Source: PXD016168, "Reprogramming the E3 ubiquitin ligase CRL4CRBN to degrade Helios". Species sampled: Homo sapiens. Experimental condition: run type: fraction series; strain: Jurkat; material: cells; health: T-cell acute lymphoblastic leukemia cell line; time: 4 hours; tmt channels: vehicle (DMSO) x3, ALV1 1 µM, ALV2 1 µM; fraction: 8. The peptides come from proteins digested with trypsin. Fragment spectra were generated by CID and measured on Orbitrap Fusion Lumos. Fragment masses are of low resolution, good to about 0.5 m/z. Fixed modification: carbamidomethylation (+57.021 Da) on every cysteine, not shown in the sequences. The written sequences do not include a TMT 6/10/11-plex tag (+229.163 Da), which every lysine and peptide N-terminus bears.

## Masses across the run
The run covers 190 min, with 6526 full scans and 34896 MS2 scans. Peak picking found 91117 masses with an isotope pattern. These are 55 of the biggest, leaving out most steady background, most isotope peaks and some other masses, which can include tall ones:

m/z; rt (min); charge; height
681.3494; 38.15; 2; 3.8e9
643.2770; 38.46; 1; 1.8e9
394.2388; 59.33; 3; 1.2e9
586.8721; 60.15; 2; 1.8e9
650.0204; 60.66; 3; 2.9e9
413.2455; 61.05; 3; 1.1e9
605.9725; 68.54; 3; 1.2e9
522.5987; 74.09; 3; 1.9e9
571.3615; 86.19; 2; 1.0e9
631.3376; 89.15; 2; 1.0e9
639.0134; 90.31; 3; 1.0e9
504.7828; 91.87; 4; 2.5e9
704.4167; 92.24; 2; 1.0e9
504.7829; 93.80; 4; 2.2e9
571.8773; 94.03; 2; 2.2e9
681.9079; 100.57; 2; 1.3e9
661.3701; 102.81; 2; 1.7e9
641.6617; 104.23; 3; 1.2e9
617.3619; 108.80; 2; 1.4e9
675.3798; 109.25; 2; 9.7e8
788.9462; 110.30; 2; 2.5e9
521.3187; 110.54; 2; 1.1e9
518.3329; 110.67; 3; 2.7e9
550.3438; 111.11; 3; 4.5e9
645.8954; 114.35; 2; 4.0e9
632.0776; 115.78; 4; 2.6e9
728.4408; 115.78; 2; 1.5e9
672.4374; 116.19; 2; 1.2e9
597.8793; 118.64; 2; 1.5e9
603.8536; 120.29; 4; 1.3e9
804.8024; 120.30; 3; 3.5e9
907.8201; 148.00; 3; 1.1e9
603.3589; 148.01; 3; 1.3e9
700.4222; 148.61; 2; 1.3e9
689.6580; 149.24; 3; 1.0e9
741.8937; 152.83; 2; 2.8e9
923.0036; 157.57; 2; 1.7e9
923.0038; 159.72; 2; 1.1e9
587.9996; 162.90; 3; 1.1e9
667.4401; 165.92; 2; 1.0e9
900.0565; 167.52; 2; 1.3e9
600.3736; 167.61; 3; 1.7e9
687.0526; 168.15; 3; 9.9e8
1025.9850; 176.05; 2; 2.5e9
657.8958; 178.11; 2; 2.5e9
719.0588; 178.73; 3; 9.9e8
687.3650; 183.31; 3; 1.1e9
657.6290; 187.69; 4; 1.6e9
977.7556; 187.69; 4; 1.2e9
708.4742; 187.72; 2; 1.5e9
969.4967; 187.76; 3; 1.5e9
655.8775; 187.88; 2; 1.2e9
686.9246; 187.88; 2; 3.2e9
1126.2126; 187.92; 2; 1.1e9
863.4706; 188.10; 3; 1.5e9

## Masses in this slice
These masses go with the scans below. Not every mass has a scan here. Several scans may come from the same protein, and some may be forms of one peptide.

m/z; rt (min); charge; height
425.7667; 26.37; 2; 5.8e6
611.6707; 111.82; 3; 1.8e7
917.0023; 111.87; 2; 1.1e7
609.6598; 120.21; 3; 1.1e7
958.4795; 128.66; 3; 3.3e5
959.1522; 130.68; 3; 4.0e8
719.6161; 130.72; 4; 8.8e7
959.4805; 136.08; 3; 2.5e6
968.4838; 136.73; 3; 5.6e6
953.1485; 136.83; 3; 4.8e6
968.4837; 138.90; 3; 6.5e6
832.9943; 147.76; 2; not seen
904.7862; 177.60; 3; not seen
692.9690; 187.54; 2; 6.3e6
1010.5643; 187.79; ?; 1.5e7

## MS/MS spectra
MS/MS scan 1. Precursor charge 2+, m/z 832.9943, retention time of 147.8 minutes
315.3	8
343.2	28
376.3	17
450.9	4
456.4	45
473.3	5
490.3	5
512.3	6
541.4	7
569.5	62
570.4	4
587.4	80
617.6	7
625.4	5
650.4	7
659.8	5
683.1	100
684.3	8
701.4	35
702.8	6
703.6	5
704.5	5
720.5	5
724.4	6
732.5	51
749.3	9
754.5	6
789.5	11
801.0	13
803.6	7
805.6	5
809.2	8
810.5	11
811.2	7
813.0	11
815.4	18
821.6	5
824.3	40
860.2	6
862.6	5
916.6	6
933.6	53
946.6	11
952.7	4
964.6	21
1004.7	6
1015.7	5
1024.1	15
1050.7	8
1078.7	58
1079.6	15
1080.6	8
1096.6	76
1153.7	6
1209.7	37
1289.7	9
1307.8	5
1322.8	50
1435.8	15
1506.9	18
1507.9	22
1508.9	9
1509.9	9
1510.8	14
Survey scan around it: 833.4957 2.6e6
Putative peptide: ILLYTMNPNK - 99%
From: General transcription and DNA repair factor IIH helicase/translocase subunit XPB (ERCC3, P19447)
Matched peaks: 587.4 is y(3), 1096.6 is y(7), 569.5 is b(3), 1078.7 is b(7), 933.6 is y(6), 732.5 is b(4), 1322.8 is y(9), 456.4 is b(2), 824.3 is precursor-H2O 2+, 1209.7 is y(8), 701.4 is y(4), 343.2 is b(1), 964.6 is b(6), 376.3 is y(1), 946.6 is b(6)-H2O, 1289.7 is b(9), 1050.7 is a(7), 315.3 is a(1), 541.4 is a(3), 916.6 is y(6)-NH3, 704.5 is a(4), 805.6 is a(5), 490.3 is y(2), 473.3 is y(2)-NH3

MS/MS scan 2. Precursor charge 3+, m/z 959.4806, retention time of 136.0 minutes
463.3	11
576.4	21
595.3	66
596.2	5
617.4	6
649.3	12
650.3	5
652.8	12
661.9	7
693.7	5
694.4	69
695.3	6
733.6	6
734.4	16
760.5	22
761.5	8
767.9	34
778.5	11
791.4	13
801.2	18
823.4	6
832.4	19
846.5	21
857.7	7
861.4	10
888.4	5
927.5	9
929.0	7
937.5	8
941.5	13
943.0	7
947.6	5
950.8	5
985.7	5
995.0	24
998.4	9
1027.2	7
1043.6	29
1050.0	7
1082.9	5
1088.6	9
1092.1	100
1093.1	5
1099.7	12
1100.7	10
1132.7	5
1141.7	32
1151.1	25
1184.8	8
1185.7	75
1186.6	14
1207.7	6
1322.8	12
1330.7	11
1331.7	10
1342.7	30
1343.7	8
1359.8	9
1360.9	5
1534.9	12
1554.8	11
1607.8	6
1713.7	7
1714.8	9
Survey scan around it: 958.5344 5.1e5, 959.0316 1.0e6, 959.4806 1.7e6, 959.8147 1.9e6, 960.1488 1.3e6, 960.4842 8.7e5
Putative peptide: SYDVPPPPMEPDHPFYSN[+0.9840]ISK - 98%
From: Phosphoglycerate mutase 1 (PGAM1, P18669) (or a close relative)
Matched peaks: 1092.1 is y(17) 2+, 1185.7 is y(8), 694.4 is b(4), 595.3 is b(3), 767.9 is y(11) 2+, 1141.7 is y(18) 2+, 1342.7 is b(10), 1043.6 is y(16) 2+, 1151.1 is b(18) 2+, 995.0 is y(15) 2+, 760.5 is y(5)-H2O, 576.4 is y(3), 846.5 is b(13) 2+, 832.4 is y(12) 2+, 1186.6 is y(8) 13C, 791.4 is b(5), 941.5 is y(6), 1534.9 is y(11), 1322.8 is y(9), 463.3 is y(2), 1554.8 is b(12), 778.5 is y(5), 1088.6 is y(7), 1343.7 is b(10) 13C, 761.5 is y(5)-H2O 13C, 937.5 is y(14)-H2O 2+, 661.9 is y(9) 2+, 1050.0 is b(16) 2+, 1207.7 is b(19) 2+, 695.3 is b(4) 13C, 888.4 is b(6), 596.2 is b(3) 13C, 1132.7 is y(18)-H2O 2+

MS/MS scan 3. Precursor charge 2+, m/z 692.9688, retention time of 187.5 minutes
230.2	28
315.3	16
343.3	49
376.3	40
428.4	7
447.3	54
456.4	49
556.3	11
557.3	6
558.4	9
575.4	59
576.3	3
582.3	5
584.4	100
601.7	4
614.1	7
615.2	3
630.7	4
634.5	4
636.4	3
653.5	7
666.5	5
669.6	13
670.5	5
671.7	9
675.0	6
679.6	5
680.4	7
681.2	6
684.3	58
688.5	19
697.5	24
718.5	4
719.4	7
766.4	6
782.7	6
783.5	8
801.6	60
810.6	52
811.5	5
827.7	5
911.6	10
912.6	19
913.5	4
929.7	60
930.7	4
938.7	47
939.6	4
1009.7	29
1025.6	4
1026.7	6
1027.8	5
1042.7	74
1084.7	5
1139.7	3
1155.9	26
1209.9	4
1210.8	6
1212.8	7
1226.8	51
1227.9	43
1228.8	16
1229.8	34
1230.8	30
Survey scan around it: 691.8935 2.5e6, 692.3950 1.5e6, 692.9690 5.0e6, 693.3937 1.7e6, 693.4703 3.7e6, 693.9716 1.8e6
Putative peptide: LLQLLQAK - 99%
From: DNA repair protein RAD51 homolog 4 (RAD51D, O75771)
Matched peaks: 584.4 is b(3), 1042.7 is y(7), 801.6 is y(5), 929.7 is y(6), 575.4 is y(3), 684.3 is precursor-H2O 2+, 447.3 is y(2), 810.6 is b(5), 456.4 is b(2), 343.3 is b(1), 938.7 is b(6), 376.3 is y(1), 1009.7 is b(7), 697.5 is b(4), 688.5 is y(4), 912.6 is y(6)-NH3, 315.3 is a(1), 669.6 is a(4), 558.4 is y(3)-NH3, 428.4 is a(2), 782.7 is a(5), 679.6 is b(4)-H2O, 811.5 is b(5) 13C, 913.5 is y(6)-NH3 13C, 939.6 is b(6) 13C, 930.7 is y(6) 13C, 576.3 is y(3) 13C

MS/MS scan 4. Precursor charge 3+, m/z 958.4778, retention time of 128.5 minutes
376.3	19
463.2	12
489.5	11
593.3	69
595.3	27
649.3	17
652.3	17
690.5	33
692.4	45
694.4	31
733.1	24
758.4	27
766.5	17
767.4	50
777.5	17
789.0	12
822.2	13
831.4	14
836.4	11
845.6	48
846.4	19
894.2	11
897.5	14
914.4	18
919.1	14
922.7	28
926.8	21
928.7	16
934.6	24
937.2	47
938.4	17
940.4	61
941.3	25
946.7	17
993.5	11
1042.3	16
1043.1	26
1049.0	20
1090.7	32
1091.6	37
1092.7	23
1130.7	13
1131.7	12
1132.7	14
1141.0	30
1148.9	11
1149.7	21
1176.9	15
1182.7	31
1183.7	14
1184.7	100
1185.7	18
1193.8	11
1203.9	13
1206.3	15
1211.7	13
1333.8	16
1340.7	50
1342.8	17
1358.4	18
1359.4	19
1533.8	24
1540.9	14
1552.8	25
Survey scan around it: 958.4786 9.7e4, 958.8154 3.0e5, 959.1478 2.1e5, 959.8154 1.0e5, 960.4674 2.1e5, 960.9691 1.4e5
Relative to scan 2, the neutral mass is about 3.01 Da lighter. Shared peaks include scan 2's b(3), b(4) and y(2). Shifted by that mass, divided by the ion's charge: that scan's b(18) 2+ to 1149.7, b(19) 2+ to 1206.3, y(15) 2+ to 993.5, y(16) 2+ to 1042.3, y(17) 2+ to 1090.7.
Putative peptide: SYDVPPPPM[+15.9949]E[-18.0106]PDHPFYSNISK - 70%
From: Phosphoglycerate mutase 1 (PGAM1, P18669) (or a close relative), if the peptide is right
Matched peaks: 1184.7 is y(8), 940.4 is y(6), 1340.7 is b(10), 767.4 is y(11) 2+, 845.6 is b(13) 2+, 690.5 is y(4), 1090.7 is y(17) 2+, 694.4 is b(4), 758.4 is y(11)-H2O 2+, 595.3 is b(3), 941.3 is y(6) 13C, 1552.8 is b(12), 1533.8 is y(11), 1149.7 is b(18) 2+, 1049.0 is b(16) 2+, 376.3 is y(1), 1185.7 is y(8) 13C, 777.5 is y(5), 1042.3 is y(16) 2+, 1206.3 is b(19) 2+, 1211.7 is b(9)-H2O, 463.2 is y(2), 836.4 is b(13)-H2O 2+, 993.5 is y(15) 2+, 894.2 is b(14) 2+

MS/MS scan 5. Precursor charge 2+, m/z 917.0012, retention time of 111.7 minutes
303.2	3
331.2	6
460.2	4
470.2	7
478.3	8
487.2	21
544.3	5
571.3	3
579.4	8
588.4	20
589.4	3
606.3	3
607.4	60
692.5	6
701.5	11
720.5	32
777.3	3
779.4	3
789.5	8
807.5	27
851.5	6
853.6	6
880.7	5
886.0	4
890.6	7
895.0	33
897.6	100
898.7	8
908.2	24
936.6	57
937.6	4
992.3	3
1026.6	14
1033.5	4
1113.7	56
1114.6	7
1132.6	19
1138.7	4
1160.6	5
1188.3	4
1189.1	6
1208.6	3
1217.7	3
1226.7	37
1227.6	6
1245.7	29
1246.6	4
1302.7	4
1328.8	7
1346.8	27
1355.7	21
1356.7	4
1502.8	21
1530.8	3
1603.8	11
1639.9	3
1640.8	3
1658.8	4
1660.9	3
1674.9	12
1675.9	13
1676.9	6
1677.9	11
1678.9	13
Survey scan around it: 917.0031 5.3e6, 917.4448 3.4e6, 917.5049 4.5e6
Putative peptide: TFEISEPVITPSQR - 99%
From: Non-structural maintenance of chromosomes element 4 homolog A (NSMCE4A, Q9NXX6)
Matched peaks: 897.6 is y(8), 607.4 is b(3), 936.6 is b(6), 1113.7 is y(10), 1226.7 is y(11), 720.5 is b(4), 1245.7 is b(9), 807.5 is b(5), 1346.8 is b(10), 908.2 is precursor-H2O 2+, 1355.7 is y(12), 1502.8 is y(13), 487.2 is y(4), 588.4 is y(5), 1132.6 is b(8), 1026.6 is y(9), 701.5 is y(6), 478.3 is b(2), 898.7 is y(8) 13C, 579.4 is a(3), 789.5 is b(5)-H2O, 470.2 is y(4)-NH3, 1328.8 is b(10)-H2O, 331.2 is b(1), 1227.6 is y(11) 13C, 692.5 is a(4), 460.2 is b(2)-H2O, 1246.6 is b(9) 13C, 1033.5 is b(7), 1356.7 is y(12) 13C, 1658.8 is b(13), 937.6 is b(6) 13C, 571.3 is y(5)-NH3, 1530.8 is b(12), 1217.7 is a(9), 779.4 is a(5), 1208.6 is y(11)-H2O

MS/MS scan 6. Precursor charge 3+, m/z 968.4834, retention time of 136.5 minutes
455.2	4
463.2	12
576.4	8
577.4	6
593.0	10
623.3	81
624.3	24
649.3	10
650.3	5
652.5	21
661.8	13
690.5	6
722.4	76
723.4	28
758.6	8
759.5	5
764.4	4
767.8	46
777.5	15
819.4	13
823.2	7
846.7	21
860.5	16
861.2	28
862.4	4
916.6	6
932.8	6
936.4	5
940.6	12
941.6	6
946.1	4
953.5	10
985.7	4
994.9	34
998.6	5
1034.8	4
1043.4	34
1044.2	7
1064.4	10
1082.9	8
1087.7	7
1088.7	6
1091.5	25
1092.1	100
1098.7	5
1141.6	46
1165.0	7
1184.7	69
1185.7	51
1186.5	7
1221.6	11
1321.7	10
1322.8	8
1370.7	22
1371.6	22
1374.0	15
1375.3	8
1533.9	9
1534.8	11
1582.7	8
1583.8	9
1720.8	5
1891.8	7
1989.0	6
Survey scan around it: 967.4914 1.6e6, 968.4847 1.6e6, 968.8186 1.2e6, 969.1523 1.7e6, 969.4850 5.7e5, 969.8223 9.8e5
Compared with scan 2, this peptide measures about 27.01 Da heavier. The peaks in common include scan 2's y(2), y(3), y(11) 2+, y(15) 2+, y(16) 2+ and y(18) 2+.
Putative peptide: S[+27.9949]YDVPPPPMEPDHPFYSNISK - 85%
From: Phosphoglycerate mutase 1 (PGAM1, P18669) (or a close relative)
Matched peaks: 623.3 is b(3), 722.4 is b(4), 1184.7 is y(8), 1185.7 is y(8) 13C, 767.8 is y(11) 2+, 1141.6 is y(18) 2+, 994.9 is y(15) 2+, 1043.4 is y(16) 2+, 723.4 is b(4) 13C, 1091.5 is y(17) 2+, 624.3 is b(3) 13C, 1371.6 is b(10) 13C, 1370.7 is b(10), 860.5 is b(13) 2+, 777.5 is y(5), 819.4 is b(5), 463.2 is y(2), 940.6 is y(6), 1321.7 is y(9), 1064.4 is b(16) 2+, 1583.8 is b(12) 13C, 1533.9 is y(11), 1322.8 is y(9) 13C, 1582.7 is b(12), 758.6 is y(11)-H2O 2+, 576.4 is y(3), 1087.7 is y(7), 916.6 is b(6), 690.5 is y(4), 1088.7 is y(7) 13C, 941.6 is y(6) 13C, 1098.7 is b(17)-H2O 2+, 946.1 is y(14) 2+

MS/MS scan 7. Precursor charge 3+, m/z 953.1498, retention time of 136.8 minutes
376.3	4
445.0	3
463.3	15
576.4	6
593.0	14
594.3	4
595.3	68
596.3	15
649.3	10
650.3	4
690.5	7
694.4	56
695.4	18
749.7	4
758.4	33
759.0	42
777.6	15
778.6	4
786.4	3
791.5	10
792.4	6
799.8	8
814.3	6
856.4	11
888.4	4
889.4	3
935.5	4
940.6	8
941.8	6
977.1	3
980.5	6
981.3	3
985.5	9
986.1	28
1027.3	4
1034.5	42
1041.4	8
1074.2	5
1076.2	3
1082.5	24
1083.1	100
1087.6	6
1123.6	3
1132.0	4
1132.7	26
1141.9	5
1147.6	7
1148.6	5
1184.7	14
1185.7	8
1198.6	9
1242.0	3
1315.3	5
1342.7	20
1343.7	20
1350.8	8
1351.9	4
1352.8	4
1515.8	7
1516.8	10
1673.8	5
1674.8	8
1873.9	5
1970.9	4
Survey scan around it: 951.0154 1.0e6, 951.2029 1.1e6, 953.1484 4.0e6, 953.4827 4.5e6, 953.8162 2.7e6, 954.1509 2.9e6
Relative to scan 2, this peptide measures about 18.99 Da lighter. Recurring here: scan 2's b(3), b(4), b(5), b(10), y(2) and y(3). Shifted by that mass, divided by the ion's charge: that scan's y(11) to 1515.8, y(11) 2+ to 758.4, y(16) 2+ to 1034.5.
Putative peptide: SYDVPPPPMEPD[-18.0106]HPFYSNISK - 85%
From: Phosphoglycerate mutase 1 (PGAM1, P18669) (or a close relative)
Matched peaks: 595.3 is b(3), 694.4 is b(4), 1034.5 is y(16) 2+, 758.4 is y(11) 2+, 1082.5 is y(17) 2+ or b(8), 1343.7 is b(10) 13C, 1342.7 is b(10), 695.4 is b(4) 13C, 463.3 is y(2), 777.6 is y(5), 596.3 is b(3) 13C, 1184.7 is y(8), 593.0 is y(8) 2+ or y(13) 3+, 791.5 is b(5), 985.5 is b(7) or y(15) 2+, 940.6 is y(6), 1041.4 is b(16) 2+, 1185.7 is y(8) 13C, 1515.8 is y(11), 690.5 is y(4), 1087.6 is y(7), 576.4 is y(3), 792.4 is b(5) 13C, 1673.8 is b(13), 778.6 is y(5) 13C, 376.3 is y(1)

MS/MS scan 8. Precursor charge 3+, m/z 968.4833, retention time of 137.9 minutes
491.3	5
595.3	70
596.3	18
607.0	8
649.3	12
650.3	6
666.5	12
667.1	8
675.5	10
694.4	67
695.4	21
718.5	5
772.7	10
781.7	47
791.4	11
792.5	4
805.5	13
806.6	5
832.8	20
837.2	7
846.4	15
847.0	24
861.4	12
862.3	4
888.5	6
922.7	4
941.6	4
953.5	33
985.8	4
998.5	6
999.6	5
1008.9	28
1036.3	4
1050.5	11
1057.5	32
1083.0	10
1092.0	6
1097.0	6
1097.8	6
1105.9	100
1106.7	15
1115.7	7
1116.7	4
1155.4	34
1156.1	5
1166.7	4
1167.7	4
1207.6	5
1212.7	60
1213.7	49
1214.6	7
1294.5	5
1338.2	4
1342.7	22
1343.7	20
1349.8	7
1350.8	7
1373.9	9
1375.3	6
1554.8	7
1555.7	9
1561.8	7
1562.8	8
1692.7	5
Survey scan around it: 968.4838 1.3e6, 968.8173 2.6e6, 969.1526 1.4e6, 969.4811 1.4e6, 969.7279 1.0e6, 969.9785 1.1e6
Compared with scan 2, this peptide measures about 27.01 Da heavier. The peaks in common include scan 2's b(3), b(4), b(5), b(6), b(10) and b(12). Shifted by that mass, divided by the ion's charge: scan 2's y(5) to 805.5, y(7) to 1115.7, y(8) to 1212.7, y(9) to 1349.8, y(9) 2+ to 675.5.
Putative peptide: SYDVPPPPMEPDHPFYSNIS[+27.9949]K - 85%
From: Phosphoglycerate mutase 1 (PGAM1, P18669) (or a close relative)
Matched peaks: 1105.9 is y(17) 2+, 595.3 is b(3), 694.4 is b(4), 1212.7 is y(8), 781.7 is y(11) 2+, 1155.4 is y(18) 2+, 1057.5 is y(16) 2+, 1008.9 is y(15) 2+, 1342.7 is b(10), 695.4 is b(4) 13C, 1343.7 is b(10) 13C, 596.3 is b(3) 13C, 846.4 is b(13) 2+ or y(12) 2+, 805.5 is y(5), 666.5 is a(4) or y(9)-H2O 2+, 791.4 is b(5), 675.5 is y(9) 2+, 1555.7 is b(12) 13C, 1562.8 is y(11) 13C, 607.0 is y(8) 2+, 1554.8 is b(12), 1561.8 is y(11), 1115.7 is y(7), 1349.8 is y(9), 888.5 is b(6), 491.3 is y(2), 718.5 is y(4), 806.6 is y(5) 13C, 1116.7 is y(7) 13C, 792.5 is b(5) 13C

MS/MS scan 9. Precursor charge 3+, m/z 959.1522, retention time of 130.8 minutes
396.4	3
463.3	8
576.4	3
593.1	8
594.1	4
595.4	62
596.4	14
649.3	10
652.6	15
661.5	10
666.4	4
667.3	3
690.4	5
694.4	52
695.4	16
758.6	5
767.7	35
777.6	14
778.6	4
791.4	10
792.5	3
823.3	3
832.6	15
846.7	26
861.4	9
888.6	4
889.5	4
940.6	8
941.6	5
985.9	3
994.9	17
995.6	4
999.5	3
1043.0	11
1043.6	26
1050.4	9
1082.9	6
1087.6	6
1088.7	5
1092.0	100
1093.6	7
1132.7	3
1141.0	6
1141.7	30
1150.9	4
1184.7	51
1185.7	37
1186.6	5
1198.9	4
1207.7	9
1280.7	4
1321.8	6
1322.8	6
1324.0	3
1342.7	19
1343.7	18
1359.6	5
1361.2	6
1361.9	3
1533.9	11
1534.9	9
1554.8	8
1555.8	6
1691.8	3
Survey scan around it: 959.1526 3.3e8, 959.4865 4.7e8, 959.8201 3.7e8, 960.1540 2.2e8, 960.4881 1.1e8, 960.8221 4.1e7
Compared with scan 2, the neutral mass is about 0.99 Da lighter. Recurring here: that scan's b(16) 2+, b(18) 2+, y(2), y(3), y(9) 2+, y(11) 2+, y(15) 2+ and y(17) 2+.
Putative peptide: SYDVPPPPMEPDHPFYSNISK - 99%
From: Phosphoglycerate mutase 1 (PGAM1, P18669) (or a close relative)
Matched peaks: 1092.0 is y(17) 2+, 595.4 is b(3), 694.4 is b(4), 1184.7 is y(8), 1185.7 is y(8) 13C, 767.7 is y(11) 2+, 846.7 is b(13) 2+, 1342.7 is b(10), 1343.7 is b(10) 13C, 994.9 is y(15) 2+, 695.4 is b(4) 13C, 777.6 is y(5), 596.4 is b(3) 13C, 1043.0 is y(16) 2+, 1533.9 is y(11), 791.4 is b(5), 661.5 is y(9) 2+, 1050.4 is b(16) 2+, 1534.9 is y(11) 13C, 1554.8 is b(12), 940.6 is y(6), 463.3 is y(2), 1093.6 is b(17) 2+, 1555.8 is b(12) 13C, 1087.6 is y(7), 1321.8 is y(9), 941.6 is y(6) 13C, 758.6 is y(11)-H2O 2+, 1088.7 is y(7) 13C, 690.4 is y(4), 778.6 is y(5) 13C, 1150.9 is b(18) 2+, 666.4 is a(4), 1691.8 is b(13), 792.5 is b(5) 13C, 576.4 is y(3)

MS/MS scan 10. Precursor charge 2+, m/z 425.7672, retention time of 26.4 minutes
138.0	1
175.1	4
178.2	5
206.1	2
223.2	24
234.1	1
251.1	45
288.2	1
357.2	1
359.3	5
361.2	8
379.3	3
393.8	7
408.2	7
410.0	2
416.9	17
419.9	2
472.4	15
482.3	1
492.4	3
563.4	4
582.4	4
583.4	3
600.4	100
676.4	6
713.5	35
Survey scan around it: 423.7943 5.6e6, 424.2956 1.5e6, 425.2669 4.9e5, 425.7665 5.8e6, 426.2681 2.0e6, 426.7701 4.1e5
Putative peptide: no confident match

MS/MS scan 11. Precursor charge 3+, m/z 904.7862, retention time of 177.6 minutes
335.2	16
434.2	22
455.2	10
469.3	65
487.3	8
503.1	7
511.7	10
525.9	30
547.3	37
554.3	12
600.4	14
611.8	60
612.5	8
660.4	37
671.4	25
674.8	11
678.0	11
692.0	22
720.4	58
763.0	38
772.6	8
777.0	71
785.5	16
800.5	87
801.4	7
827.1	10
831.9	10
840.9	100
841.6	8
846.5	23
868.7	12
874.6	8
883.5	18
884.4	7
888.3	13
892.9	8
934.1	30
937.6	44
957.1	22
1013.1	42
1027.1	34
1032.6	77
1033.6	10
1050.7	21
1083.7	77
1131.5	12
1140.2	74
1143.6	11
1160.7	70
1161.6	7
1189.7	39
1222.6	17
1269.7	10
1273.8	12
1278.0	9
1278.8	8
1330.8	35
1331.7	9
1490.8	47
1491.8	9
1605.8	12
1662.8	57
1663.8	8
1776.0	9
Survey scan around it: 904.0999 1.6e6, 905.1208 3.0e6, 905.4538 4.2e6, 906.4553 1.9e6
Putative peptide: EQLAEHLGDCGLQEGWLLVCR - 99%
From: E3 ubiquitin-protein ligase HECTD3 (HECTD3, Q5T447)
Matched peaks: 840.9 is b(13) 2+, 800.5 is b(5), 1032.6 is y(8), 1083.7 is b(17) 2+, 1140.2 is b(18) 2+, 777.0 is b(12) 2+, 1160.7 is y(9), 469.3 is b(6) 2+ or b(2)-H2O, 611.8 is b(9) 2+, 720.4 is b(11) 2+, 1662.8 is y(14), 1490.8 is y(12), 937.6 is b(6), 1189.7 is b(19) 2+, 660.4 is y(5), 547.3 is y(4), 1330.8 is y(11), 1027.1 is b(16) 2+, 525.9 is b(7) 2+, 934.1 is b(15) 2+, 671.4 is b(4), 846.5 is y(6), 957.1 is y(16) 2+, 692.0 is b(10) 2+, 434.2 is y(3), 1050.7 is b(7), 1222.6 is b(9), 785.5 is y(20) 3+, 335.2 is y(2), 600.4 is b(3), 888.3 is y(15) 2+, 554.3 is b(8) 2+, 1273.8 is y(10), 1605.8 is y(13), 1143.6 is y(9)-NH3, 831.9 is y(14) 2+ or b(13)-H2O 2+, 1269.7 is b(20) 2+, 1491.8 is y(12) 13C, 1776.0 is y(15), 1331.7 is y(11) 13C, 772.6 is a(5), 487.3 is b(2), 1161.6 is y(9) 13C, 801.4 is b(5) 13C

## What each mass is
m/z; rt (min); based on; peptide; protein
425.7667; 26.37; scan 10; unassigned; -
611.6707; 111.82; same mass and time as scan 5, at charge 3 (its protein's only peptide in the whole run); TFEISEPVITPSQR; NSMCE4A (rests on one peptide)
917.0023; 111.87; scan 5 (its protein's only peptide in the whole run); TFEISEPVITPSQR; NSMCE4A (rests on one peptide)
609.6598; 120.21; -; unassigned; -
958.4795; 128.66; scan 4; SYDVPPPPM[+15.9949]E[-18.0106]PDHPFYSNISK (uncertain); PGAM1 (or a close relative), if the peptide is right
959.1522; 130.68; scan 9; SYDVPPPPMEPDHPFYSNISK; PGAM1 (or a close relative)
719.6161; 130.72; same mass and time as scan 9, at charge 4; SYDVPPPPMEPDHPFYSNISK; PGAM1 (or a close relative)
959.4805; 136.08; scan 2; SYDVPPPPMEPDHPFYSN[+0.9840]ISK; PGAM1 (or a close relative)
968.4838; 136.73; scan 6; S[+27.9949]YDVPPPPMEPDHPFYSNISK; PGAM1 (or a close relative)
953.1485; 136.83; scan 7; SYDVPPPPMEPD[-18.0106]HPFYSNISK; PGAM1 (or a close relative)
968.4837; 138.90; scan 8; SYDVPPPPMEPDHPFYSNIS[+27.9949]K; PGAM1 (or a close relative)
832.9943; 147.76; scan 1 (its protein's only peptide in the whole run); ILLYTMNPNK; ERCC3 (rests on one peptide)
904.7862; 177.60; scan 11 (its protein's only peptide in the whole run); EQLAEHLGDCGLQEGWLLVCR; HECTD3 (rests on one peptide)
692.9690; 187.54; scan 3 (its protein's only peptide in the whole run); LLQLLQAK; RAD51D (rests on one peptide)
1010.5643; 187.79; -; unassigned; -